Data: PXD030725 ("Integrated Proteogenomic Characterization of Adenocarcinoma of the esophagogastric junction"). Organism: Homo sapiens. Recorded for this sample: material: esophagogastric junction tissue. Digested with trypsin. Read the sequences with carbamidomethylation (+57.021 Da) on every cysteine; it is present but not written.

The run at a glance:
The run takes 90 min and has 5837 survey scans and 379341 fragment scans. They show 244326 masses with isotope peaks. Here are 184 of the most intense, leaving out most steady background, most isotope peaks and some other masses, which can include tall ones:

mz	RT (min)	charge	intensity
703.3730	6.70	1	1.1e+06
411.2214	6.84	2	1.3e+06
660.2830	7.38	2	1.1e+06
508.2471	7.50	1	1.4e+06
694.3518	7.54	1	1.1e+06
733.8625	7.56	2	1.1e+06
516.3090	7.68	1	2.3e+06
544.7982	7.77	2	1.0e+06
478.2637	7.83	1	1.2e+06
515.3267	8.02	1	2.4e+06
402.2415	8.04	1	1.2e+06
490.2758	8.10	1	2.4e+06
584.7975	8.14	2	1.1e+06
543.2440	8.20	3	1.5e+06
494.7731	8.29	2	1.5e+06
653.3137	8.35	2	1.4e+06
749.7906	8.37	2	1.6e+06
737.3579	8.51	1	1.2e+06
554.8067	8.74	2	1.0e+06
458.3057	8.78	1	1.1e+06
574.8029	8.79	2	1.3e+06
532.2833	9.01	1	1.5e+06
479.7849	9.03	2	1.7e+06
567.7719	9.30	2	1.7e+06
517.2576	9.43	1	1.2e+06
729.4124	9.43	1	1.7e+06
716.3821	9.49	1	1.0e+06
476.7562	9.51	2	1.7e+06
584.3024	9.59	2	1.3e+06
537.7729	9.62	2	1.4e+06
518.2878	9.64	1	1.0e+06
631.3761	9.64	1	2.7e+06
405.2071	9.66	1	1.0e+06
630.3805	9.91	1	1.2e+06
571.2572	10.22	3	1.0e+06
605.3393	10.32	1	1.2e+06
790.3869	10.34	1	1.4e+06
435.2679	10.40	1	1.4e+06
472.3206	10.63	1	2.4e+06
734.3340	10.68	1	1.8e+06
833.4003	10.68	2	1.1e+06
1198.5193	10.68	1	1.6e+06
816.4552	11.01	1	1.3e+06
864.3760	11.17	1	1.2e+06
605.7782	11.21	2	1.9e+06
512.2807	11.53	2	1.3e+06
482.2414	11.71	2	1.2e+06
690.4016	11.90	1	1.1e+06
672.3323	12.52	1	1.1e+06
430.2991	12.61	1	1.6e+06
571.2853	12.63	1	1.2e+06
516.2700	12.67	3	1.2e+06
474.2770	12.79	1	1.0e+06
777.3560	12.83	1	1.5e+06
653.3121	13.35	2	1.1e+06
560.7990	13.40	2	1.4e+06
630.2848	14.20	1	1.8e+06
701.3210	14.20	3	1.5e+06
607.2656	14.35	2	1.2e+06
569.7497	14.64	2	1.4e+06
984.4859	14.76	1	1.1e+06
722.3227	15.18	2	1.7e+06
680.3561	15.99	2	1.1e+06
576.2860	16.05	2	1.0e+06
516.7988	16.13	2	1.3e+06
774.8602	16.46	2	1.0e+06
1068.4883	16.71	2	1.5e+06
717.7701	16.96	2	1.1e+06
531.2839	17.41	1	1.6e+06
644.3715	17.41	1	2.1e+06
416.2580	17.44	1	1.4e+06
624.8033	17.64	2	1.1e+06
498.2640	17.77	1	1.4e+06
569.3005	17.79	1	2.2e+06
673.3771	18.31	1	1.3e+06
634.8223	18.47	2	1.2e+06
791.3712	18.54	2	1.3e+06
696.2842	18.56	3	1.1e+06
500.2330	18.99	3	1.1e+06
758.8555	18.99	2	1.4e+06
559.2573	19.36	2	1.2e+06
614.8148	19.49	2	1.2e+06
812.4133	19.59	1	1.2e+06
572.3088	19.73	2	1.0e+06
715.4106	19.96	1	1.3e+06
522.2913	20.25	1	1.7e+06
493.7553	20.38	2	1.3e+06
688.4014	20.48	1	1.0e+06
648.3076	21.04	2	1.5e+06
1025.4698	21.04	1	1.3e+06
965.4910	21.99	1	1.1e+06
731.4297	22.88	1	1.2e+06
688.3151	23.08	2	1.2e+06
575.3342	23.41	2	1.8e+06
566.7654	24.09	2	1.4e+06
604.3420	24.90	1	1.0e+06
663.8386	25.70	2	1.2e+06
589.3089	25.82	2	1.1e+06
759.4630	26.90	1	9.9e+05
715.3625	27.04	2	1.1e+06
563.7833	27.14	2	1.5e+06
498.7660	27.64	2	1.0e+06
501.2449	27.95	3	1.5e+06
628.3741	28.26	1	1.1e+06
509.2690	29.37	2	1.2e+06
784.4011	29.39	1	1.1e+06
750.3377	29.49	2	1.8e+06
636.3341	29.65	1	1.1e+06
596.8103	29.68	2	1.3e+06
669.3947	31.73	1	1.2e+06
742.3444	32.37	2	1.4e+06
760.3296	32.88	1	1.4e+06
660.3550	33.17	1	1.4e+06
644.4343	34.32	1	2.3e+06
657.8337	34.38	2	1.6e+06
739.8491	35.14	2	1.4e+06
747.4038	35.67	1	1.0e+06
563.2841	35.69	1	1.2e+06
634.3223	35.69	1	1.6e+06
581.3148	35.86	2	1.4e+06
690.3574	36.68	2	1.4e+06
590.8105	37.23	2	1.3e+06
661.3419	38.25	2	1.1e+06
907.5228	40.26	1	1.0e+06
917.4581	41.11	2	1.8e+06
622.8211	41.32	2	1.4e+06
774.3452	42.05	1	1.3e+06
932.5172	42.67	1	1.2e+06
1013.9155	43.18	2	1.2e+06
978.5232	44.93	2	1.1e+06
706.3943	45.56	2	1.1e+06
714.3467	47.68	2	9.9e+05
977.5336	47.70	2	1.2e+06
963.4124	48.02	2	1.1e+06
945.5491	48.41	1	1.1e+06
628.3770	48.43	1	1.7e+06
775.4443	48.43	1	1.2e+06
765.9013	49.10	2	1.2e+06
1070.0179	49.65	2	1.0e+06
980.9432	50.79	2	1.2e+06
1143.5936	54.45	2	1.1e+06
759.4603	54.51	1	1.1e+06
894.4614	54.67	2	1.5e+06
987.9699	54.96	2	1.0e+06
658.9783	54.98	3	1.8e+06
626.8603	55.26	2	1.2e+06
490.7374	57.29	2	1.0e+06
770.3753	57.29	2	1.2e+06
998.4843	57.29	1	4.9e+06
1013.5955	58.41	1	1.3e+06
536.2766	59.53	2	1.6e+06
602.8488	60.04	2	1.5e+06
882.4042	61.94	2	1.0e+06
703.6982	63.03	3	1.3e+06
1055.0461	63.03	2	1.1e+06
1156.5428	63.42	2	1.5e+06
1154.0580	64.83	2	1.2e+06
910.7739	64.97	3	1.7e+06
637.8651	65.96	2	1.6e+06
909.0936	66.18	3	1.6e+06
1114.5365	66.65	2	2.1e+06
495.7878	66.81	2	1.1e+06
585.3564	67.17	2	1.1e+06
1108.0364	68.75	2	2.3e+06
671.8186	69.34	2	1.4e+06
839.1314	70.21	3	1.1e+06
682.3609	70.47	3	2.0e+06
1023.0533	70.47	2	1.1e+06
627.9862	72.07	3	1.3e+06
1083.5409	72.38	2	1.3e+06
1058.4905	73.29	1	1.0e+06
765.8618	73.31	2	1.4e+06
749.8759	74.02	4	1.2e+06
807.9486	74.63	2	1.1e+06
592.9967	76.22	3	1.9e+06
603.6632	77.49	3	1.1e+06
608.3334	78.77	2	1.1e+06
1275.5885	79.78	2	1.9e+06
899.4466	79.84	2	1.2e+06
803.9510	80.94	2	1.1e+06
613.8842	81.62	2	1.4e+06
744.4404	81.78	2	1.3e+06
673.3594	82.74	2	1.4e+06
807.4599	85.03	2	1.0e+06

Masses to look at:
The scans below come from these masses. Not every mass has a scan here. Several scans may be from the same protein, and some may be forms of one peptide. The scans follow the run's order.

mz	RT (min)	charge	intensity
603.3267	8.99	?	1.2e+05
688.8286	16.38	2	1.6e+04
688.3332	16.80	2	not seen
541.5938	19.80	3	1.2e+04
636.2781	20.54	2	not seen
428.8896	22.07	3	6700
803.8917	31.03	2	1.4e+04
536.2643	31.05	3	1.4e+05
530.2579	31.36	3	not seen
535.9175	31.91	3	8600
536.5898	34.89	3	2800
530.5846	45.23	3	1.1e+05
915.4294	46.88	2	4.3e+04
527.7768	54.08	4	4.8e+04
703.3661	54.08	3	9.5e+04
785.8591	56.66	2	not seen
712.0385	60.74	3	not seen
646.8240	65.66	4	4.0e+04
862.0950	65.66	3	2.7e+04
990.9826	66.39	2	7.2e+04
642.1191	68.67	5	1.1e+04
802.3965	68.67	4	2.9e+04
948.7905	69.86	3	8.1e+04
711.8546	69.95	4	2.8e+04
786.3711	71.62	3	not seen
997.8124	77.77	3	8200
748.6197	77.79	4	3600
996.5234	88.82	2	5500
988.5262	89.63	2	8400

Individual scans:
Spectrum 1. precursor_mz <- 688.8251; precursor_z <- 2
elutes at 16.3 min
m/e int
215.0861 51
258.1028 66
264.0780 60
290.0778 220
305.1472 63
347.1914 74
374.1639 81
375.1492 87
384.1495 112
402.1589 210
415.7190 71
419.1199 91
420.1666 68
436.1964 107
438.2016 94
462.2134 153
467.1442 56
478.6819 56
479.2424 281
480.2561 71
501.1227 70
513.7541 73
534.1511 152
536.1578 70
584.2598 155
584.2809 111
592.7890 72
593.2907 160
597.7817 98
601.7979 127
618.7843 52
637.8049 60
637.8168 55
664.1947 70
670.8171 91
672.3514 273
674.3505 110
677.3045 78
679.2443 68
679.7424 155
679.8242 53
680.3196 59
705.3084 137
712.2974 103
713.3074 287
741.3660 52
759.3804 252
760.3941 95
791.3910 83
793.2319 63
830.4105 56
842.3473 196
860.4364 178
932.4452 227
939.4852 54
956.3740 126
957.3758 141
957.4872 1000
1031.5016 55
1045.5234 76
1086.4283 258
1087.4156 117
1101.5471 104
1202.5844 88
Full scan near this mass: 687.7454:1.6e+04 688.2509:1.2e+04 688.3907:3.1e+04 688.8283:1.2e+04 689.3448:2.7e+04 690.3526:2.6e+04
Annotation:
347.1914,y3
402.1589,b5-H2O
420.1666,b5
462.2134,y4
479.2424,y9 2+
513.7541,y10-H2O 2+
592.7890,y12-H2O 2+
593.2907,y12-NH3 2+
601.7979,y12 2+
672.3514,y6
677.3045,a8
679.8242,prec-H2O 2+
680.3196,prec-NH3 2+
705.3084,b8
741.3660,y7-H2O
759.3804,y7
860.4364,y8
939.4852,y9-H2O
957.4872,y9
1101.5471,y11
1202.5844,y12
Putative peptide: SSTGSPTSPLN(deam)AEK (confidence 0.98)

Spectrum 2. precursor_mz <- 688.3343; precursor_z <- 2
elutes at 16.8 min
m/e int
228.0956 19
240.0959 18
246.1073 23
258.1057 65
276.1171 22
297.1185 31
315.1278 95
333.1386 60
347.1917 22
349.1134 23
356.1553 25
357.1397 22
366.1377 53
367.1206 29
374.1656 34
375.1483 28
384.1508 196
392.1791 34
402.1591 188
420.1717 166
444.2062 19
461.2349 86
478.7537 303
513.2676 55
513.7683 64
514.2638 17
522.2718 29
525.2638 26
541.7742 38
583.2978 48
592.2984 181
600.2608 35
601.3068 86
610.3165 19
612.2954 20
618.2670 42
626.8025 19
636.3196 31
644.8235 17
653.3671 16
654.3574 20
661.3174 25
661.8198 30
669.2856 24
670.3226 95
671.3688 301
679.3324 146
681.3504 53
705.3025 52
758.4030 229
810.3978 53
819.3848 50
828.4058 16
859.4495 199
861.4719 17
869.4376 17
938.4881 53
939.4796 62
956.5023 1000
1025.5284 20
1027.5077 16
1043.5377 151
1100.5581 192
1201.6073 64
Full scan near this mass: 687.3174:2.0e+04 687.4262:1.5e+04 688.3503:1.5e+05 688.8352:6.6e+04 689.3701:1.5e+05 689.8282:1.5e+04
Compared with scan 1, the neutral mass is about 0.98 Da lighter. Shared peaks include that scan's b5, b8 and y3. Shifted by that mass: that scan's y4 to 461.2349, y6 to 671.3688, y7 to 758.4030, y8 to 859.4495, y9 to 956.5023.
Annotation:
228.0956,internal STG-H2O
246.1073,internal STG
258.1057,b3-H2O
276.1171,b3
315.1278,b4-H2O
333.1386,b4
347.1917,y3
392.1791,a5
402.1591,b5-H2O
420.1717,b5
444.2062,y4-NH3
461.2349,y4
478.7537,y9 2+
513.2676,y10-H2O 2+
513.7683,y10-H2O 2+ isotope
522.2718,y10 2+
525.2638,internal PLNAE
541.7742,y11-H2O 2+
592.2984,y12-H2O 2+
600.2608,b7-H2O
601.3068,y12 2+
610.3165,internal PTSPLN
618.2670,b7
644.8235,y13 2+
653.3671,y6-H2O
671.3688,y6
679.3324,prec-H2O 2+
705.3025,b8
758.4030,y7
859.4495,y8
938.4881,y9-H2O
939.4796,y9-NH3
956.5023,y9
1025.5284,y10-H2O
1043.5377,y10
1100.5581,y11
1201.6073,y12
Putative peptide: SSTGSPTSPLNAEK (confidence 0.99)

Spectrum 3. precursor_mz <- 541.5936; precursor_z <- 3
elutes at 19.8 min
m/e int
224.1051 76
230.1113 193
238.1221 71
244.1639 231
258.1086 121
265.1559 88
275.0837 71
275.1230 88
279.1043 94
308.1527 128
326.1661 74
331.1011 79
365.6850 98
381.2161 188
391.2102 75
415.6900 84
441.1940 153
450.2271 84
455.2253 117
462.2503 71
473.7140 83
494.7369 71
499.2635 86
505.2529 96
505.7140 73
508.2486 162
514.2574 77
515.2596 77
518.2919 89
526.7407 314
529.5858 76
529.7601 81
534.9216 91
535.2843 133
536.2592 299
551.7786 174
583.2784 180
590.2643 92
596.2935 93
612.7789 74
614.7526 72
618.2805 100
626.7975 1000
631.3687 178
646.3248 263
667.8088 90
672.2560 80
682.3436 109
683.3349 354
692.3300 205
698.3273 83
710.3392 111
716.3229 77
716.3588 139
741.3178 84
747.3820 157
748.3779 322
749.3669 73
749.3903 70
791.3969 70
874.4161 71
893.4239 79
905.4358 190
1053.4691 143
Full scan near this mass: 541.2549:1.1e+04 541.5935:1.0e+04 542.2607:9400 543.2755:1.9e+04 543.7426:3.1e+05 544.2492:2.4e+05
Annotation:
230.1113,a2
244.1639,y2
258.1086,b2
441.1940,b4-NH3
518.2919,y4
526.7407,y8 2+
583.2784,y9 2+
612.7789,b10-H2O 2+
618.2805,y10-NH3 2+
626.7975,y10 2+
631.3687,y5
683.3349,y11 2+
791.3969,y6
905.4358,y7
Putative peptide: QEISIM(ox)NCLHHPK (confidence 0.99)

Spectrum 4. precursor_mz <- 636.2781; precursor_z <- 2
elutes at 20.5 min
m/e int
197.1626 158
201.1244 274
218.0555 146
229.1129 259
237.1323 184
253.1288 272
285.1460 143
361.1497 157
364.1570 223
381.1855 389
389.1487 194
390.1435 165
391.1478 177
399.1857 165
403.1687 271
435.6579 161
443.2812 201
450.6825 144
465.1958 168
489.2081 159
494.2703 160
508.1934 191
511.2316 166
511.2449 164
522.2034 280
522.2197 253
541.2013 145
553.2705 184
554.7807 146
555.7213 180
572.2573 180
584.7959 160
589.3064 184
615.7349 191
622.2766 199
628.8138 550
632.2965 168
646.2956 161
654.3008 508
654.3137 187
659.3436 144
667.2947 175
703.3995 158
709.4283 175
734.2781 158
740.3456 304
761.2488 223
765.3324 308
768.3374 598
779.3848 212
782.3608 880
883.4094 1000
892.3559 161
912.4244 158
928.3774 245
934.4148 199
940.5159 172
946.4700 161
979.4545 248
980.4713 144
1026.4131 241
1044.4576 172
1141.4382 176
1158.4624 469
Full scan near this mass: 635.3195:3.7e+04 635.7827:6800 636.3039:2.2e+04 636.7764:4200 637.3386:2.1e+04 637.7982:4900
Annotation:
201.1244,a2
253.1288,y2
361.1497,a3
364.1570,y3-NH3
381.1855,y3
389.1487,b3
390.1435,internal CTQ
494.2703,y4
522.2197,y8 2+
654.3008,y5
761.2488,b6-NH3
765.3324,y6-NH3
782.3608,y6
883.4094,y7
1026.4131,y8-NH3
1141.4382,y9-NH3
1158.4624,y9
Putative peptide: LDCTQCLQHP (confidence 0.99)

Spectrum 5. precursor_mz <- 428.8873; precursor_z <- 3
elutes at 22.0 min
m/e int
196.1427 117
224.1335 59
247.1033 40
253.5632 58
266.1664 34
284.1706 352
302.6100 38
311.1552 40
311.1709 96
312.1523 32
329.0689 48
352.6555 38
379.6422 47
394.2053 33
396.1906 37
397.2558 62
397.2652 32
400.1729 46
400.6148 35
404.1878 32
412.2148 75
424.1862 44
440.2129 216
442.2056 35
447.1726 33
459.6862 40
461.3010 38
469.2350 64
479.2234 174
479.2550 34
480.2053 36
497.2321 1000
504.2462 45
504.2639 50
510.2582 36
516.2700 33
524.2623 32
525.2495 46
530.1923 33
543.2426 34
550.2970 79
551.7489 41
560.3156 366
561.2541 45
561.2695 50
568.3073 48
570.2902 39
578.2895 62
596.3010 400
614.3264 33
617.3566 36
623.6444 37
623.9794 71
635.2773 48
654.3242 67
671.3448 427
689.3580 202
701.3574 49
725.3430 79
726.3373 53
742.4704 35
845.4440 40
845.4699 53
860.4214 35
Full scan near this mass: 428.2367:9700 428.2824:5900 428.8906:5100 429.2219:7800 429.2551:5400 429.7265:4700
Annotation:
284.1706,y2
311.1709,b3-H2O
312.1523,b3-NH3
397.2558,y3
412.2148,a4
440.2129,b4
469.2350,a5
479.2234,b5-H2O
480.2053,b5-NH3
497.2321,b5
560.3156,y4
561.2695,b10-NH3 2+
568.3073,a6
570.2902,y10-NH3 2+
578.2895,b6-H2O
596.3010,b6
671.3448,y5-H2O
689.3580,y5
725.3430,b7
845.4440,y7
Putative peptide: QISE(-h2o)GVEYIHK (confidence 0.70); alternatively QIS(-h2o)EGVEYIHK (confidence 0.20)
The peaks do not settle the modification site.

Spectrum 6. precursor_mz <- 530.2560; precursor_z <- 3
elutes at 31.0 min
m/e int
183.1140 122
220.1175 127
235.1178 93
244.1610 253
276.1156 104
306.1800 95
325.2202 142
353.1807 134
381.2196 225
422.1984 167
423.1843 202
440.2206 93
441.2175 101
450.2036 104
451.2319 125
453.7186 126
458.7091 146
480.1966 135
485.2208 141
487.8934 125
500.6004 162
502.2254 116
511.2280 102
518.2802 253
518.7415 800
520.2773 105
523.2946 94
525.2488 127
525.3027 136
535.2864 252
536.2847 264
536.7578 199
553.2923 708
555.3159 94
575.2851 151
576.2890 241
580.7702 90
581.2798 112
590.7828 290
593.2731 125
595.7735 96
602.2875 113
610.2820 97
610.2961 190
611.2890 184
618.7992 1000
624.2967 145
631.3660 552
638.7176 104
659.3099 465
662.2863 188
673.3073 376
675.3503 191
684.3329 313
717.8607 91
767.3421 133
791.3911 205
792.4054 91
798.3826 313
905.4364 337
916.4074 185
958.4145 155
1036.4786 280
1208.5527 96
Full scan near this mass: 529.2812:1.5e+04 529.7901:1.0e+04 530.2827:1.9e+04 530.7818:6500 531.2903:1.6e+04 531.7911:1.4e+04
Relative to scan 3, this peptide measures about 34.01 Da lighter. Recurring here: scan 3's y2, y4, y5, y6 and y7.
Annotation:
235.1178,internal HP
244.1610,y2
353.1807,b3
381.2196,y3
422.1984,b4-H2O
423.1843,b4-NH3
440.2206,b4
518.2802,y4
518.7415,y8 2+
525.3027,a5
535.2864,b5-H2O
553.2923,b5
575.2851,y9 2+
595.7735,b10-H2O 2+
610.2961,y10-NH3 2+
618.7992,y10 2+
631.3660,y5
673.3073,b11 2+
675.3503,y11 2+
684.3329,b6
791.3911,y6
798.3826,b7
905.4364,y7
958.4145,b8
1036.4786,y8
1208.5527,b10
Putative peptide: QE(-h2o)ISIMNCLHHPK (confidence 0.85)

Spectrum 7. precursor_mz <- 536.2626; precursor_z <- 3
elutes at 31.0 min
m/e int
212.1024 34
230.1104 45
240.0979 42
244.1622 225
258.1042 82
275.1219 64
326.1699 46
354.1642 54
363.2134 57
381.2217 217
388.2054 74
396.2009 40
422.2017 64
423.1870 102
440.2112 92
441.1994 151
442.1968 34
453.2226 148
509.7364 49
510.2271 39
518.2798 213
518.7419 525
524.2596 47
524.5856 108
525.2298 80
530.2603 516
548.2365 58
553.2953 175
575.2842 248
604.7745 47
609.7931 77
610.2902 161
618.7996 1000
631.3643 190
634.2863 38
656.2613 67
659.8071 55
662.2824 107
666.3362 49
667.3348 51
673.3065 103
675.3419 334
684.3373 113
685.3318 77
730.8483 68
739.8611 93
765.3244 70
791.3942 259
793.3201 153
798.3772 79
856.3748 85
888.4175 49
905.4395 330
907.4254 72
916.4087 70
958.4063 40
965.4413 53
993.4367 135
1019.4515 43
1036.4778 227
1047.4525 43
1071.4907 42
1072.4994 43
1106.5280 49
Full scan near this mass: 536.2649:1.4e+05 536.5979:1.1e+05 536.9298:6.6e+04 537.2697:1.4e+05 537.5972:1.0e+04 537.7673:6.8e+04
Against scan 3, the neutral mass is about 15.99 Da lighter. Shared peaks include that scan's b2, y2, y4, y5, y6 and y7. Shifted by that mass, divided by the ion's charge: scan 3's y8 2+ to 518.7419, y9 2+ to 575.2842, y10 2+ to 618.7996, y11 2+ to 675.3419.
Annotation:
230.1104,a2
240.0979,b2-H2O
244.1622,y2
258.1042,b2
275.1219,internal HH
354.1642,b3-NH3
363.2134,y3-H2O
381.2217,y3
388.2054,internal LHH
396.2009,y6 2+
440.2112,b4-H2O
441.1994,b4-NH3
453.2226,y7 2+
510.2271,y8-NH3 2+
518.2798,y4
518.7419,y8 2+
530.2603,prec-H2O 3+
548.2365,internal CLHH
553.2953,b5-H2O
575.2842,y9 2+
604.7745,b10-H2O 2+
609.7931,y10-H2O 2+
610.2902,y10-NH3 2+
618.7996,y10 2+
631.3643,y5
666.3362,y11-H2O 2+
673.3065,b11-H2O 2+
675.3419,y11 2+
684.3373,b6-H2O
739.8611,y12 2+
791.3942,y6
798.3772,b7-H2O
888.4175,y7-NH3
905.4395,y7
958.4063,b8-H2O
1019.4515,y8-NH3
1036.4778,y8
1071.4907,b9-H2O
1072.4994,b9-H2O isotope
Putative peptide: QEISIMNCLHHPK (confidence 0.99)

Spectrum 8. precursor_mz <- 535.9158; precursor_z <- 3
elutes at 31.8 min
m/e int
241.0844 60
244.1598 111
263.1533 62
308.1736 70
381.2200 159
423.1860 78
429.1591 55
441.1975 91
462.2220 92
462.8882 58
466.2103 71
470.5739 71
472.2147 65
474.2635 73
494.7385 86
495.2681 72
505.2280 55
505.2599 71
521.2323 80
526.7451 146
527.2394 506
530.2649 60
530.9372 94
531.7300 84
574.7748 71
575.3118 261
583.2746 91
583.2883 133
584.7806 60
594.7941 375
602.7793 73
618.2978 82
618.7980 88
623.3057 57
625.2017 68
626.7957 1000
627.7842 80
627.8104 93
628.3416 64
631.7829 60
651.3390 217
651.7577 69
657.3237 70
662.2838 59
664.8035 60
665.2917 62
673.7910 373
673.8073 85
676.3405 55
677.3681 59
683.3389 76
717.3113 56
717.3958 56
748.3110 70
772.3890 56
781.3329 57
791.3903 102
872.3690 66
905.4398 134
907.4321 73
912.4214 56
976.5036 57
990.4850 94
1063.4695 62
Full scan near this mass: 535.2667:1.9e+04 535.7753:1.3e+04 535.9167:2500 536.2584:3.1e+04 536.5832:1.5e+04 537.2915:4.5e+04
Relative to scan 3, this peptide measures about 17.03 Da lighter. Shared peaks include scan 3's y6, y7, y8 2+, y9 2+, y10 2+ and y11 2+.
Annotation:
241.0844,b2
381.2200,y3
423.1860,b4-H2O
441.1975,b4
494.7385,y8-CH4SO 2+
526.7451,y8 2+
574.7748,y9-NH3 2+
583.2883,y9 2+
618.2978,y10-NH3 2+
618.7980,y10-NH3 2+ isotope
626.7957,y10 2+
651.3390,y11-CH4SO 2+
683.3389,y11 2+
791.3903,y6
905.4398,y7
Putative peptide: (pyro)-QEISIM(ox)NCLHHPK (confidence 0.99)

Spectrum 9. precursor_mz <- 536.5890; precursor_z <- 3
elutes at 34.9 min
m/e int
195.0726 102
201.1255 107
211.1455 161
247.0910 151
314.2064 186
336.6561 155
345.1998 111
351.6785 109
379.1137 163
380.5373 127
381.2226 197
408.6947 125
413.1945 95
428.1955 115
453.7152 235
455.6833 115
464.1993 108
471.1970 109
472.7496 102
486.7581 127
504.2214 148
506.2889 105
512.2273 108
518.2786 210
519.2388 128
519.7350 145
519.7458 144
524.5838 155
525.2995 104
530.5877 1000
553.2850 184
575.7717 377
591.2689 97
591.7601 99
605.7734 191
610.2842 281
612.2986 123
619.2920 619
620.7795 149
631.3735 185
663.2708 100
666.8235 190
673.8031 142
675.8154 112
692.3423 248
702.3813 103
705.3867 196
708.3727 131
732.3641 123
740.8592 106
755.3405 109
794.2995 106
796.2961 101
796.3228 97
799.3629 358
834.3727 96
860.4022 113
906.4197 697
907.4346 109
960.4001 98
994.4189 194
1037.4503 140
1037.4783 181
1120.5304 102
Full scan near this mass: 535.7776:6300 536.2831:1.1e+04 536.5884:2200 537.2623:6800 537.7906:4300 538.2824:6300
Relative to scan 7, the neutral mass is about 0.98 Da heavier. Recurring here: that scan's y3, y4 and y5. Shifted by that mass, divided by the ion's charge: scan 7's y7 to 906.4197, y7 2+ to 453.7152, y8 to 1037.4783, y8 2+ to 519.2388, y9 2+ to 575.7717.
Annotation:
314.2064,internal ISI
381.2226,y3
413.1945,y10 3+
453.7152,y7 2+
518.2786,y4
519.2388,y8 2+
530.5877,prec-H2O 3+
575.7717,y9 2+
605.7734,b10-NH3 2+
610.2842,y10-H2O 2+
619.2920,y10 2+
631.3735,y5
666.8235,y11-H2O 2+
673.8031,b11-H2O 2+
799.3629,b7-H2O
906.4197,y7
1037.4783,y8
Putative peptide: QEISIMN(deam)CLHHPK (confidence 0.99)

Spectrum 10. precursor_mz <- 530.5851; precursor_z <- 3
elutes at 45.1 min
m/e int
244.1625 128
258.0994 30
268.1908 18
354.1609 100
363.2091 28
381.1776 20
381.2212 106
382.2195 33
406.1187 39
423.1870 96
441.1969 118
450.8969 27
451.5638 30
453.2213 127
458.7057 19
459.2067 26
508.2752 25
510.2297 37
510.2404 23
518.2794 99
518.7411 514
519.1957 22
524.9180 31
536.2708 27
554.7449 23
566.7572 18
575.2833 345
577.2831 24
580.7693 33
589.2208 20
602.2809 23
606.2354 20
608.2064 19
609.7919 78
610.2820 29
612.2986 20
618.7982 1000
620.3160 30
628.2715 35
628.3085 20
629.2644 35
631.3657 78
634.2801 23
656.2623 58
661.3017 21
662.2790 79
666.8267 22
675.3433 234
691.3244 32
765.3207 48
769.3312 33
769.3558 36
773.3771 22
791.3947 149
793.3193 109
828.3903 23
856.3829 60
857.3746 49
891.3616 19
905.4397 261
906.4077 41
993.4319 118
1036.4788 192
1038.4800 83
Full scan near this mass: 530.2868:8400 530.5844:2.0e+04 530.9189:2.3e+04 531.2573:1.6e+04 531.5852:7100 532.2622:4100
Relative to scan 8, the neutral mass is about 15.99 Da lighter. Recurring here: that scan's b4, y3, y6 and y7. Shifted by that mass, divided by the ion's charge: that scan's y8 2+ to 518.7411, y9 2+ to 575.2833, y10 2+ to 618.7982, y11 2+ to 675.3433.
Annotation:
244.1625,y2
354.1609,b3
363.2091,y3-H2O
381.2212,y3
406.1187,internal MNC
423.1870,b4-H2O
441.1969,b4
453.2213,y7 2+
510.2297,y8-NH3 2+
518.2794,y4
518.7411,y8 2+
524.9180,prec-NH3 3+
536.2708,b5-H2O
575.2833,y9 2+
609.7919,y10-H2O 2+
610.2820,y10-NH3 2+
618.7982,y10 2+
631.3657,y5
666.8267,y11-NH3 2+
675.3433,y11 2+
791.3947,y6
905.4397,y7
1036.4788,y8
Putative peptide: (pyro)-QEISIMNCLHHPK (confidence 0.99)

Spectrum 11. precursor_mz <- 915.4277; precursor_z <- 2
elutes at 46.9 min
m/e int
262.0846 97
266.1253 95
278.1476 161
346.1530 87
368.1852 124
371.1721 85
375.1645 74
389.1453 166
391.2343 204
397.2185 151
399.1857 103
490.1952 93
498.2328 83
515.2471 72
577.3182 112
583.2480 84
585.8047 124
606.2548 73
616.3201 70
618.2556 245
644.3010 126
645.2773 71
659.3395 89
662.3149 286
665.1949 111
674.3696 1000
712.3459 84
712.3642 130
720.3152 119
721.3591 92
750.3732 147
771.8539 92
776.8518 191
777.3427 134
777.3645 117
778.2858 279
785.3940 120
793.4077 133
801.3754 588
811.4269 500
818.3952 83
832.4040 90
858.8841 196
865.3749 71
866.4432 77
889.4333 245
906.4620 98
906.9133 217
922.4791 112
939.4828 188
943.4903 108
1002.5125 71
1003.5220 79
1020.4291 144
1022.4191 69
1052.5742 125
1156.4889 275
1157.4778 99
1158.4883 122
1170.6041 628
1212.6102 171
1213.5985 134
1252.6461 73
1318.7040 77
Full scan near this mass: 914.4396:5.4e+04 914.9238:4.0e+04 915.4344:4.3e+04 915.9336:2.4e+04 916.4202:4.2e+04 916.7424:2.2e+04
Relative to scan 4, the neutral mass is about 558.30 Da heavier. Shared peaks include that scan's b3. Shifted by that mass, divided by the ion's charge: that scan's y2 to 811.4269 (y6 here), y3 to 939.4828 (y7 here), y4 to 1052.5742 (y8 here), y5 to 1212.6102 (y9 here), y8 2+ to 801.3754 (y12 2+ here).
Annotation:
262.0846,internal CT
266.1253,internal QH
389.1453,b3
391.2343,y3
490.1952,b4
577.3182,y4
618.2556,b5
662.3149,y10-NH3 2+
674.3696,y5
712.3459,y11-H2O 2+
720.3152,b11 2+
721.3591,y11 2+
776.8518,b12 2+
778.2858,b6
801.3754,y12 2+
811.4269,y6
858.8841,y13 2+
906.9133,prec-NH3 2+
939.4828,y7
1052.5742,y8
1156.4889,b9
1212.6102,y9
Putative peptide: LDCTQCLQHPWLMK (confidence 0.99)

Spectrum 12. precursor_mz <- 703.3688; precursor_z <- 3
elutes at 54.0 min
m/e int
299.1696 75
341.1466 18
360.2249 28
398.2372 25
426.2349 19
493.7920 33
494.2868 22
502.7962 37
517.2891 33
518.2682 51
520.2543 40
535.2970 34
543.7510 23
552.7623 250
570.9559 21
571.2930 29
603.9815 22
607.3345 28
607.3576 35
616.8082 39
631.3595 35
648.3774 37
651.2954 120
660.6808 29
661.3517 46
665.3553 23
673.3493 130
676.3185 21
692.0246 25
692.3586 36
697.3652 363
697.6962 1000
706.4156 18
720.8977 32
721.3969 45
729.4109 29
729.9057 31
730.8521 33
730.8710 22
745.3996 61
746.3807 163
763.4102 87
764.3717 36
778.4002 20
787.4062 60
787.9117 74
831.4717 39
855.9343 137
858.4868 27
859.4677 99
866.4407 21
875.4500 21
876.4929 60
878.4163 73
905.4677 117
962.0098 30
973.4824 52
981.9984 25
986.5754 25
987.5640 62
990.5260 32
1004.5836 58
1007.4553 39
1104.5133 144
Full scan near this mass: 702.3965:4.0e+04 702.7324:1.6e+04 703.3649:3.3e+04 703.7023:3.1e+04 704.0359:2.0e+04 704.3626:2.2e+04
Annotation:
299.1696,b3
341.1466,internal PEN
360.2249,y3
398.2372,b4
493.7920,b9-H2O 2+
494.2868,b9-NH3 2+
502.7962,b9 2+
517.2891,b5-H2O
518.2682,b5-NH3
520.2543,y4
535.2970,b5
543.7510,y9-H2O 2+
552.7623,y9 2+
603.9815,y15 3+
607.3345,b11-NH3 2+
616.8082,y10 2+
631.3595,b6-NH3
648.3774,b6
651.2954,y5
660.6808,y17 3+
673.3493,y11 2+
697.3652,prec-H2O 3+
697.6962,prec-NH3 3+
720.8977,b13-NH3 2+
721.3969,b13-NH3 2+ isotope
729.4109,b13 2+
730.8710,y12 2+
745.3996,b7-H2O
746.3807,b7-NH3
763.4102,b7
764.3717,y6
778.4002,y13-H2O 2+
787.4062,y13 2+
787.9117,y13 2+ isotope
855.9343,y14 2+
858.4868,b8-H2O
859.4677,b8-NH3
866.4407,b15-NH3 2+
876.4929,b8
878.4163,y7
905.4677,y15 2+
962.0098,y16 2+
981.9984,y17-NH3 2+
986.5754,b9-H2O
987.5640,b9-NH3
990.5260,y17 2+
1004.5836,b9
1007.4553,y8
1104.5133,y9
Putative peptide: QGIVHLDLKPENIMCVNK (confidence 0.99)

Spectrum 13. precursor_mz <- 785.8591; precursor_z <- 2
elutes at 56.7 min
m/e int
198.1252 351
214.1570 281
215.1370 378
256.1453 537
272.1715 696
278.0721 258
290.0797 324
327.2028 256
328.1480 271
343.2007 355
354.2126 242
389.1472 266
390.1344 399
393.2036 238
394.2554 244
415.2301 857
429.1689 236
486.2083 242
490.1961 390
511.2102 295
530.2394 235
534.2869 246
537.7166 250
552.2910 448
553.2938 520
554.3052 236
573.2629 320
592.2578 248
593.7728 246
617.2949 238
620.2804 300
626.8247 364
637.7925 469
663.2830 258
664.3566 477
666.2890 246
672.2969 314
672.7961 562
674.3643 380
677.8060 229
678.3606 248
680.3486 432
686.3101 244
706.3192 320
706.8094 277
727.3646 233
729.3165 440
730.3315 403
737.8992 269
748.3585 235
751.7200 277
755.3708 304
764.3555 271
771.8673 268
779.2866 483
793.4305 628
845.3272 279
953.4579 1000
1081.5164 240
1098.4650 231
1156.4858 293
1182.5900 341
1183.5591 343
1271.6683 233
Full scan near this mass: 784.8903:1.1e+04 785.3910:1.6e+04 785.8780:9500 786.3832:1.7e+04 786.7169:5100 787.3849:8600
Against scan 11, this peptide measures about 259.14 Da lighter. Recurring here: scan 11's b3, b4 and b9. Moved by the same mass: scan 11's y5 to 415.2301 (y3 here), y6 to 552.2910 (y4 here), y7 to 680.3486 (y5 here), y8 to 793.4305 (y6 here), y9 to 953.4579 (y7 here).
Annotation:
389.1472,b3
415.2301,y3
490.1961,b4
530.2394,internal QCLQ
552.2910,y4
663.2830,y10-NH3 2+
680.3486,y5
729.3165,y11 2+
793.4305,y6
953.4579,y7
1081.5164,y8
1156.4858,b9
Putative peptide: LDCTQCLQHPWL (confidence 0.99)

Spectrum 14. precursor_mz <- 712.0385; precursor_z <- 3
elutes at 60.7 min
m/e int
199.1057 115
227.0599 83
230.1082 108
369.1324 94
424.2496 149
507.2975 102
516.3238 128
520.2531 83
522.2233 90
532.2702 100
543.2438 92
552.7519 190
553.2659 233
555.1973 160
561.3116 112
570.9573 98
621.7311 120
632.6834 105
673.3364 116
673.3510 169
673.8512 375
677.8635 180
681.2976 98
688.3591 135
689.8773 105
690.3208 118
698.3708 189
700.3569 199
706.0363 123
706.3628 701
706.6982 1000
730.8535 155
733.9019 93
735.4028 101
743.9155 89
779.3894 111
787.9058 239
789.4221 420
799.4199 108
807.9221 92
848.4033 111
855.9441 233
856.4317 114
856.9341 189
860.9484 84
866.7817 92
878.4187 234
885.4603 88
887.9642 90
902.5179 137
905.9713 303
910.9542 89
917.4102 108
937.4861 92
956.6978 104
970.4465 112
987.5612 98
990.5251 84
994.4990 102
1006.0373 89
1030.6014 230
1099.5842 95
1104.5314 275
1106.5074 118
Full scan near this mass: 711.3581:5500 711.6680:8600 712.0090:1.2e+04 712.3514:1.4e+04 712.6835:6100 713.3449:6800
Relative to scan 12, this peptide measures about 26.01 Da heavier. The peaks in common include scan 12's y4, y7, y9, y9 2+, y11 2+, y12 2+, y14 2+ and y17 2+. Shifted by that mass: that scan's b4 to 424.2496, b5 to 561.3116, b7 to 789.4221, b8 to 902.5179, b9 to 1030.6014.
Annotation:
424.2496,b4
507.2975,b9-NH3 2+
520.2531,y4
552.7519,y9 2+
561.3116,b5
673.3510,y11 2+
706.0363,prec-H2O 3+
706.3628,prec-NH3 3+
706.6982,prec-NH3 3+ isotope
730.8535,y12 2+
733.9019,b13-NH3 2+
789.4221,b7
799.4199,b14-NH3 2+
807.9221,b14 2+
855.9441,y14 2+
878.4187,y7
887.9642,b15 2+
902.5179,b8
937.4861,b16 2+
990.5251,y17 2+
994.4990,b17 2+
1030.6014,b9
1104.5314,y9
Putative peptide: (+26)-QGIVHLDLKPENIMCVNK (confidence 0.90)

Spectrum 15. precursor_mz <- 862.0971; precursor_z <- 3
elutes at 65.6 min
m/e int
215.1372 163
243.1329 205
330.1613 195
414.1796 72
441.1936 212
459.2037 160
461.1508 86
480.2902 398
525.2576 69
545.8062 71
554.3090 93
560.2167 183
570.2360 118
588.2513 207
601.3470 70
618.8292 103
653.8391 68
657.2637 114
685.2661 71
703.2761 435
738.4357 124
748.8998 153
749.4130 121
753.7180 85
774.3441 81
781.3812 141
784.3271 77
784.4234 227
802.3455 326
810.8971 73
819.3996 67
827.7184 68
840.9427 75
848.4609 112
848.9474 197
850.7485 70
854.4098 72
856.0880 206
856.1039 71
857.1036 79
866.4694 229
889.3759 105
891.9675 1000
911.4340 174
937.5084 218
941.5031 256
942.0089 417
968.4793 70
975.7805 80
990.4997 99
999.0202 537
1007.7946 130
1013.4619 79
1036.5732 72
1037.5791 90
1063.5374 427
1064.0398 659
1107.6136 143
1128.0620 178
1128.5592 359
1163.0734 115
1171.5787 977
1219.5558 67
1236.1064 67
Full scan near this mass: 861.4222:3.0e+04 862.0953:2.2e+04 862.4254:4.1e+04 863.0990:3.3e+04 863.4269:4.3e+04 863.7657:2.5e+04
Annotation:
215.1372,a2
243.1329,b2
330.1613,b3
441.1936,b4-H2O
459.2037,b4
461.1508,internal SEED
480.2902,y4
554.3090,y10 2+
570.2360,b5-H2O
588.2513,b5
618.8292,y11 2+
685.2661,b6-H2O
703.2761,b6
748.8998,y13 2+
774.3441,a7
781.3812,y21 3+
784.3271,b7-H2O
784.4234,y14 2+
802.3455,b7
848.4609,y15 2+
856.0880,prec-H2O 3+
866.4694,y7
889.3759,b8
891.9675,y16 2+
937.5084,y8
941.5031,y17 2+
942.0089,y17 2+ isotope
990.4997,y18-NH3 2+
999.0202,y18 2+
1036.5732,y9
1037.5791,y9 isotope
1063.5374,y19 2+
1064.0398,y19 2+ isotope
1107.6136,y10
1128.0620,y20 2+
1128.5592,y20 2+ isotope
1163.0734,y21-NH3 2+
1171.5787,y21 2+
1236.1064,y22 2+
Putative peptide: LESEEDVSQAFLEAVAEEKPHVK (confidence 0.99)

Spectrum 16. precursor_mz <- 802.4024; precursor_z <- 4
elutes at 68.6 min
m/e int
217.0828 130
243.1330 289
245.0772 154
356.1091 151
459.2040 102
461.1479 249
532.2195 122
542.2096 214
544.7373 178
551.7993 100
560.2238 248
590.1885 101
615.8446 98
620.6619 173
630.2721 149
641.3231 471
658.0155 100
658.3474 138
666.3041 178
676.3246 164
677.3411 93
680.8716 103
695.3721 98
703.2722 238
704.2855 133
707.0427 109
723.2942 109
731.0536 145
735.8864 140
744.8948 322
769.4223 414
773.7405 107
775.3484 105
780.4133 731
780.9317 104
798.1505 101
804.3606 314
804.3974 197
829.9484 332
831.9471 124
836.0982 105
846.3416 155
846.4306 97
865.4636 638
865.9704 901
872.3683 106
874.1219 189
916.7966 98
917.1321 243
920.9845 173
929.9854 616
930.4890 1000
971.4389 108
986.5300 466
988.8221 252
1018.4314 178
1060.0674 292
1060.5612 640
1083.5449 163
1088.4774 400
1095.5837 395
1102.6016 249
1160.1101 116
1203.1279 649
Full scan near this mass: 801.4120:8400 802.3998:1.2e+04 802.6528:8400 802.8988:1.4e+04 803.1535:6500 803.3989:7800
Compared with scan 15, the neutral mass is about 622.31 Da heavier. Shared peaks include scan 15's b2, b4 and b6. Moved by the same mass, divided by the ion's charge: that scan's y4 to 1102.6016 (y9 here), y10 2+ to 865.4636 (y15 2+ here), y11 2+ to 929.9854 (y16 2+ here), y13 2+ to 1060.0674 (y18 2+ here), y14 2+ to 1095.5837 (y19 2+ here).
Annotation:
217.0828,internal ES
243.1330,b2
245.0772,internal ED
459.2040,b4
461.1479,internal SEED
551.7993,y9 2+
615.8446,y10 2+
641.3231,y5
658.0155,y17 3+
658.3474,y17 3+ isotope
703.2722,b6
707.0427,y18 3+
735.8864,y12-H2O 2+
744.8948,y12 2+
769.4223,y6
780.4133,y13 2+
798.1505,prec-NH3 4+
829.9484,y14 2+
865.4636,y15 2+
865.9704,y15 2+ isotope
916.7966,y24 3+
917.1321,y24 3+ isotope
920.9845,y16-H2O 2+
929.9854,y16 2+
930.4890,y16 2+ isotope
986.5300,y17 2+
988.8221,y26 3+
1060.0674,y18 2+
1060.5612,y18 2+ isotope
1088.4774,b10
1095.5837,y19 2+
1102.6016,y9
1203.1279,y21 2+
Putative peptide: LESEEDVSQAFLEAVAEEKPHVKPYFSK (confidence 0.99)

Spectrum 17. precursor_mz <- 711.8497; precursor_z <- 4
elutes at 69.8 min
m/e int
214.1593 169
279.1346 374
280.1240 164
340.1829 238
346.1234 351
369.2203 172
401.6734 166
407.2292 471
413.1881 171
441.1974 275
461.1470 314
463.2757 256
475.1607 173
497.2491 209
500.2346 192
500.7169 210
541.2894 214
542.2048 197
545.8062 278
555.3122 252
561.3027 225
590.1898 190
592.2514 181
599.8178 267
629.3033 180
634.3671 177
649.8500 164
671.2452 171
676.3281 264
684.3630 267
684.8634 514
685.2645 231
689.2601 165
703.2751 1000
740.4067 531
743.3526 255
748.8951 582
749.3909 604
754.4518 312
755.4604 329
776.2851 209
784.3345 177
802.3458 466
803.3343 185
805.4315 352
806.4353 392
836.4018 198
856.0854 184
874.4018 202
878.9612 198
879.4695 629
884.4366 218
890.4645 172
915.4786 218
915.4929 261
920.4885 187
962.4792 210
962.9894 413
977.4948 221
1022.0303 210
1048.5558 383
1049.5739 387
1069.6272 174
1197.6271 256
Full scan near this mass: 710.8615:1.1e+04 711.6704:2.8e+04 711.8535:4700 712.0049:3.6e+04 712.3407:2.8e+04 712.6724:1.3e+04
Against scan 15, the neutral mass is about 260.10 Da heavier. Recurring here: scan 15's b6 and b7. Shifted by that mass, divided by the ion's charge: that scan's y4 to 740.4067 (y6 here), y8 to 1197.6271 (y10 here), y10 2+ to 684.3630 (y12 2+ here), y11 2+ to 748.8951 (y13 2+ here), y13 2+ to 878.9612 (y15 2+ here).
Annotation:
279.1346,y2
346.1234,internal ESE
407.2292,y3
441.1974,b4-H2O
684.3630,y12 2+
685.2645,b6-H2O
703.2751,b6
740.4067,y6
748.8951,y13 2+
749.3909,y13 2+ isotope
784.3345,b7-H2O
802.3458,b7
805.4315,y14 2+
856.0854,b23 3+
878.9612,y15 2+
1022.0303,y18 2+
1197.6271,y10
Putative peptide: LESEEDVSQAFLEAVAEEKPHVKPY (confidence 0.90)

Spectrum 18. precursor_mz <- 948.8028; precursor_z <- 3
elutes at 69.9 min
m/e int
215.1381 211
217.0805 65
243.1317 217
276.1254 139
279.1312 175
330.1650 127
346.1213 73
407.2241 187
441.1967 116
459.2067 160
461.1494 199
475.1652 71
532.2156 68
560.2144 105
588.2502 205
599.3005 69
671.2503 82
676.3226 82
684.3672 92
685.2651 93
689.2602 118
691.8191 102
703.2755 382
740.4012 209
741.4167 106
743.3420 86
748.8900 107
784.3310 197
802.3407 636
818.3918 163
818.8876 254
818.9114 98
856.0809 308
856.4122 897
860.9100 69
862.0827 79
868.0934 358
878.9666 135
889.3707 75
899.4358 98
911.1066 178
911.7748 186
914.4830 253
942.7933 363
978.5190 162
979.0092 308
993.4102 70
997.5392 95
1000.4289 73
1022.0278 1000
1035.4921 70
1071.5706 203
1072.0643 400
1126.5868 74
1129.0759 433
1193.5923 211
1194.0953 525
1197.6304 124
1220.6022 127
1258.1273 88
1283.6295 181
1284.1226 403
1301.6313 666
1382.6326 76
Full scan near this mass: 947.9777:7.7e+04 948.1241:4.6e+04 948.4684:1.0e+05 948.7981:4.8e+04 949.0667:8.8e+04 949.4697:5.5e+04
Same neutral mass as scan 17, at another charge and at about the same time. Shared peaks include that scan's y2, y3, y6, y10, y12 2+, y13 2+, y15 2+ and y18 2+.
Annotation:
215.1381,a2
217.0805,internal ES
243.1317,b2
279.1312,y2
330.1650,b3
346.1213,internal ESE
407.2241,y3
441.1967,b4-H2O
459.2067,b4
461.1494,internal SEED
475.1652,internal ESEE
588.2502,b5
684.3672,y12 2+
685.2651,b6-H2O
703.2755,b6
740.4012,y6
748.8900,y13 2+
784.3310,b7-H2O
802.3407,b7
868.0934,y23 3+
878.9666,y15 2+
889.3707,b8
911.1066,y24 3+
914.4830,y16 2+
942.7933,prec-H2O 3+
978.5190,y17 2+
997.5392,y8
1022.0278,y18 2+
1071.5706,y19 2+
1072.0643,y19 2+ isotope
1126.5868,y9
1129.0759,y20 2+
1193.5923,y21 2+
1194.0953,y21 2+ isotope
1197.6304,y10
1258.1273,y22 2+
1283.6295,b23 2+
1284.1226,b23 2+ isotope
1301.6313,y23 2+
Putative peptide: LESEEDVSQAFLEAVAEEKPHVKPY (confidence 0.99)

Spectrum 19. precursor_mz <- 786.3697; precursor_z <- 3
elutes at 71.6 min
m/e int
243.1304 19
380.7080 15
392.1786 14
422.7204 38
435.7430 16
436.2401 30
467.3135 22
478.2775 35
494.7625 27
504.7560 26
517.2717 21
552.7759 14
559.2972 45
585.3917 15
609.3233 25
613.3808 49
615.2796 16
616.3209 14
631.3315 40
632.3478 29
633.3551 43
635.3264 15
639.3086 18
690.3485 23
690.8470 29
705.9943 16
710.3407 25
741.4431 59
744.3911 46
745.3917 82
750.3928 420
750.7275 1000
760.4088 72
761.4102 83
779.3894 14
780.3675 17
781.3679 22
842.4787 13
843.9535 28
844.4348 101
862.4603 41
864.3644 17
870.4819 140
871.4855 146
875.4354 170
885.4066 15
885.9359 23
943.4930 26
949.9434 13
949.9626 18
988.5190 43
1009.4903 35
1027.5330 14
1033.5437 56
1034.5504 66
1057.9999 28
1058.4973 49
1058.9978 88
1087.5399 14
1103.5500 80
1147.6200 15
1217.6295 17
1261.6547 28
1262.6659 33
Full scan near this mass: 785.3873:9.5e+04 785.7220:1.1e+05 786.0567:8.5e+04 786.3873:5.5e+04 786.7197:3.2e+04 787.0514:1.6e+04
Compared with scan 15, the neutral mass is about 227.18 Da lighter. The peaks in common include scan 15's b2. Moved by the same mass, divided by the ion's charge: that scan's y8 to 710.3407 (y6 here), y19 2+ to 949.9626 (y17 2+ here), y21 2+ to 1057.9999 (y19 2+ here).
Annotation:
243.1304,b2
635.3264,y11 2+
639.3086,y5
710.3407,y6
780.3675,prec-H2O 3+
949.9626,y17 2+
1009.4903,y9
1057.9999,y19 2+
1058.4973,y19 2+ isotope
1058.9978,y19 2+ 2nd isotope
Putative peptide: LESEEDVSQAFLEAVAEEKPH (confidence 0.65)

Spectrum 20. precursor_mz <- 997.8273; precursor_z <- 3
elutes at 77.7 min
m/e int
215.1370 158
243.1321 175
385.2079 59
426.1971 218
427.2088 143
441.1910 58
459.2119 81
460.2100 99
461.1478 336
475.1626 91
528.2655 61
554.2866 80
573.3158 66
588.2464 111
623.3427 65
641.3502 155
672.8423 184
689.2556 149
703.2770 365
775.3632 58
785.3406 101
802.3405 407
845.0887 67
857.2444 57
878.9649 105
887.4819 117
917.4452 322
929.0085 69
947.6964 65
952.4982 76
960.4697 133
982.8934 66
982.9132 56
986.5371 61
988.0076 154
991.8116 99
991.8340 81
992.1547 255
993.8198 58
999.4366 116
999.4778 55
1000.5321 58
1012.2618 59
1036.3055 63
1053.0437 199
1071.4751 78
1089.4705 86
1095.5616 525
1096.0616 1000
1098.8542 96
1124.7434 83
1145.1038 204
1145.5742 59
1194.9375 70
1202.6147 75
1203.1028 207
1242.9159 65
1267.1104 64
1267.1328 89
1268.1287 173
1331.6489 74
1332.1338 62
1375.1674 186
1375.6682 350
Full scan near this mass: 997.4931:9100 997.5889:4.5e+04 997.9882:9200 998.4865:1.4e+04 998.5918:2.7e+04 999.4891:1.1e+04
Against scan 18, this peptide measures about 147.07 Da heavier. The peaks in common include scan 18's b2, b4, b5, b6 and b7. Shifted by that mass, divided by the ion's charge: scan 18's y2 to 426.1971 (y3 here), y3 to 554.2866 (y4 here), y6 to 887.4819 (y7 here), y15 2+ to 952.4982 (y16 2+ here), y16 2+ to 988.0076 (y17 2+ here).
Annotation:
215.1370,a2
243.1321,b2
426.1971,y3
441.1910,b4-H2O
459.2119,b4
461.1478,internal SEED
475.1626,internal ESEE
554.2866,y4
588.2464,b5
672.8423,y11 2+
703.2770,b6
802.3405,b7
878.9649,y15 2+
887.4819,y7
952.4982,y16 2+
988.0076,y17 2+
991.8116,prec-H2O 3+
992.1547,prec-NH3 3+
999.4366,b9-H2O
1095.5616,y19 2+
1096.0616,y19 2+ isotope
1145.1038,y20 2+
1202.6147,y21 2+
1267.1328,y22 2+
1331.6489,y23 2+
1375.1674,y24 2+
1375.6682,y24 2+ isotope
Putative peptide: LESEEDVSQAFLEAVAEEKPHVKPYF (confidence 0.99)

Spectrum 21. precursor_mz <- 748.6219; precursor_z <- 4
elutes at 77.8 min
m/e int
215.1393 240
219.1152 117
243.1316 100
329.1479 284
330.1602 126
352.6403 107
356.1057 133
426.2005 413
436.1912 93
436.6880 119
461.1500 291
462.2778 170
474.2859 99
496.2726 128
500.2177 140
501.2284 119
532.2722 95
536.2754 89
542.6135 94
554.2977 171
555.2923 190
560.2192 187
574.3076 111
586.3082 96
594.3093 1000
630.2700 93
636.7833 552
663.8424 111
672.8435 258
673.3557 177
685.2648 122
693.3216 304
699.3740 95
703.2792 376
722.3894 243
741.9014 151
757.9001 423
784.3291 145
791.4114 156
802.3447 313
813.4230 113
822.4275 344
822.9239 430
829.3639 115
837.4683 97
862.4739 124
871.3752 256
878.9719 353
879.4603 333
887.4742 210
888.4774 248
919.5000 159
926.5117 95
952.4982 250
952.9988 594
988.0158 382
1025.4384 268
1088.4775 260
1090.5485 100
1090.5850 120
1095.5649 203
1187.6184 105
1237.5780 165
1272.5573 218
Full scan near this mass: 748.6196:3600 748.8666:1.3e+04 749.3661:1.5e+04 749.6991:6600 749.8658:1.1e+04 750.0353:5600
The same neutral mass as scan 20, in a different charge state and at about the same time. Recurring here: scan 20's y3, y4, y7, y11 2+, y15 2+, y16 2+, y17 2+ and y19 2+.
Annotation:
215.1393,a2
243.1316,b2
329.1479,y2
330.1602,b3
426.2005,y3
461.1500,internal SEED
462.2778,internal KPHV
554.2977,y4
586.3082,y15 3+
663.8424,y11-H2O 2+
672.8435,y11 2+
685.2648,b6-H2O
703.2792,b6
722.3894,y12 2+
757.9001,y13 2+
784.3291,b7-H2O
802.3447,b7
813.4230,y14-H2O 2+
822.4275,y14 2+
822.9239,y14 2+ isotope
871.3752,b8-H2O
878.9719,y15 2+
887.4742,y7
952.4982,y16 2+
988.0158,y17 2+
1088.4775,b10
1095.5649,y19 2+
Putative peptide: LESEEDVSQAFLEAVAEEKPHVKPYF (confidence 0.99)

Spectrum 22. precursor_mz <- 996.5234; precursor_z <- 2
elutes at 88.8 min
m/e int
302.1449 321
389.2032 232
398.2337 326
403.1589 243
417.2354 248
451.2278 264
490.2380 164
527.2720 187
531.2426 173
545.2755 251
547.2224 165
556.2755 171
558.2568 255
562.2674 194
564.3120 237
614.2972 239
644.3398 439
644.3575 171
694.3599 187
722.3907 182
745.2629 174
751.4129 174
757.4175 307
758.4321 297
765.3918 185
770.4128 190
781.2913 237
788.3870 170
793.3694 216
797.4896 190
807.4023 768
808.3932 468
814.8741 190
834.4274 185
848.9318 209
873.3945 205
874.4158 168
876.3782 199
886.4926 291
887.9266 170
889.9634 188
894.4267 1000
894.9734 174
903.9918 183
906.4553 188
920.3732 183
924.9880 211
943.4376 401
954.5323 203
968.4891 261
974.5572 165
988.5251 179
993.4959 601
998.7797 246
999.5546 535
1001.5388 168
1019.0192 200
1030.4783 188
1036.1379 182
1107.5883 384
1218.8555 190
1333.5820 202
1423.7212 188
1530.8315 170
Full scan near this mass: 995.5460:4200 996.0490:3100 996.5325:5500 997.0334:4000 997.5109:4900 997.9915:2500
Annotation:
398.2337,b4
451.2278,y3
527.2720,b5-H2O
545.2755,b5
564.3120,y4
644.3398,b6
757.4175,b7
807.4023,y7
894.4267,y8
894.9734,y16-H2O 2+
903.9918,y16 2+
993.4959,y9
999.5546,b9
Putative peptide: ANIVM(ox)VLEIVSGGELFER (confidence 0.99)

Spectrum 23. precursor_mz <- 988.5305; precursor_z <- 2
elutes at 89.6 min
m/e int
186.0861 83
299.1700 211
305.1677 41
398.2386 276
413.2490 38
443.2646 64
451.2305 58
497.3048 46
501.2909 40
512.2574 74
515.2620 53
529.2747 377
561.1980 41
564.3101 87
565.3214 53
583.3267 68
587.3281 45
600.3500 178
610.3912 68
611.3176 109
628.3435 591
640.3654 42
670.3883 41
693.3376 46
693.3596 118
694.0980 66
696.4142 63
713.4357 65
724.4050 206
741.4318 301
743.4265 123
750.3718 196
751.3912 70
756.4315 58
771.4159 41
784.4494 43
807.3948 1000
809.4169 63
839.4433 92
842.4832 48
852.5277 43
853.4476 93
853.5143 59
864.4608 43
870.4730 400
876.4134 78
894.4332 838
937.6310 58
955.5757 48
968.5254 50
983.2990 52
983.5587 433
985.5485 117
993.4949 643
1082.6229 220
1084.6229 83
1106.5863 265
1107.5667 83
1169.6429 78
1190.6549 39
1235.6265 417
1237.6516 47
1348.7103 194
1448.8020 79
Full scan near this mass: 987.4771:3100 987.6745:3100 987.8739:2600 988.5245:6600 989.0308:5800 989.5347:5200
Compared with scan 22, the neutral mass is about 15.99 Da lighter. Recurring here: scan 22's b4, y3, y4, y7, y8 and y9. Shifted by that mass: scan 22's b6 to 628.3435, b7 to 741.4318, b9 to 983.5587.
Annotation:
186.0861,b2
299.1700,b3
398.2386,b4
443.2646,internal IVMV
451.2305,y3
512.2574,b5-NH3
529.2747,b5
564.3101,y4
600.3500,a6
611.3176,b6-NH3
628.3435,b6
693.3596,y5
713.4357,a7
724.4050,y13 2+
741.4318,b7
750.3718,y6
807.3948,y7
839.4433,y15 2+
842.4832,a8
853.4476,b8-NH3
870.4730,b8
876.4134,y8-H2O
894.4332,y8
983.5587,b9
993.4949,y9
1082.6229,b10
1106.5863,y10
1169.6429,b11
1235.6265,y11
1348.7103,y12
Putative peptide: ANIVMVLEIVSGGELFER (confidence 0.99)

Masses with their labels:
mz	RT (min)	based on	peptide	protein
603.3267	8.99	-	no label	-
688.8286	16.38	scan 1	SSTGSPTSPLN(deam)AEK	MYLK
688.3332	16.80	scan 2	SSTGSPTSPLNAEK	MYLK
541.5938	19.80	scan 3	QEISIM(ox)NCLHHPK	MYLK
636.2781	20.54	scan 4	LDCTQCLQHP	MYLK
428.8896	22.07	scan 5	QISE(-h2o)GVEYIHK (site uncertain)	MYLK
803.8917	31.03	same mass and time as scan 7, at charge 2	QEISIMNCLHHPK	MYLK
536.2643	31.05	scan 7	QEISIMNCLHHPK	MYLK
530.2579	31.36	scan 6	QE(-h2o)ISIMNCLHHPK	MYLK
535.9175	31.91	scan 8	(pyro)-QEISIM(ox)NCLHHPK	MYLK
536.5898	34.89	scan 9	QEISIMN(deam)CLHHPK	MYLK
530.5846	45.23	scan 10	(pyro)-QEISIMNCLHHPK	MYLK
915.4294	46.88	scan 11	LDCTQCLQHPWLMK	MYLK
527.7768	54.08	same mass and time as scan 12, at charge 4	QGIVHLDLKPENIMCVNK	MYLK
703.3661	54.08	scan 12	QGIVHLDLKPENIMCVNK	MYLK
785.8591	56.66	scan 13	LDCTQCLQHPWL	MYLK
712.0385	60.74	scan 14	(+26)-QGIVHLDLKPENIMCVNK	MYLK
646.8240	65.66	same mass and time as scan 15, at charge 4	LESEEDVSQAFLEAVAEEKPHVK	MYLK
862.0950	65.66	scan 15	LESEEDVSQAFLEAVAEEKPHVK	MYLK
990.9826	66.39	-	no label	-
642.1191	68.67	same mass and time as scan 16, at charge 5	LESEEDVSQAFLEAVAEEKPHVKPYFSK	MYLK
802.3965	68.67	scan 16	LESEEDVSQAFLEAVAEEKPHVKPYFSK	MYLK
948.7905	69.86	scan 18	LESEEDVSQAFLEAVAEEKPHVKPY	MYLK
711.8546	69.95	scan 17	LESEEDVSQAFLEAVAEEKPHVKPY	MYLK
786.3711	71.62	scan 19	LESEEDVSQAFLEAVAEEKPH (uncertain)	MYLK, if the peptide is right
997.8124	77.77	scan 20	LESEEDVSQAFLEAVAEEKPHVKPYF	MYLK
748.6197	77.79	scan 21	LESEEDVSQAFLEAVAEEKPHVKPYF	MYLK
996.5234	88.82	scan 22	ANIVM(ox)VLEIVSGGELFER	MYLK
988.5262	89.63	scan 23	ANIVMVLEIVSGGELFER	MYLK

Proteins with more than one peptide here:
- Scans 1, 2, 3, 4, 5, 6, 7, 8, 9, 10, 11, 12, 13, 14, 15, 16, 17, 18, 20, 21, 22 and 23: 12 peptides of Myosin light chain kinase, smooth muscle (MYLK, Q15746). These scans cover residues 1508-1520, 1532-1549, 1568-1596, 1708-1721 and 1772-1813 of its 1914 residues. Scan 19 may belong here too.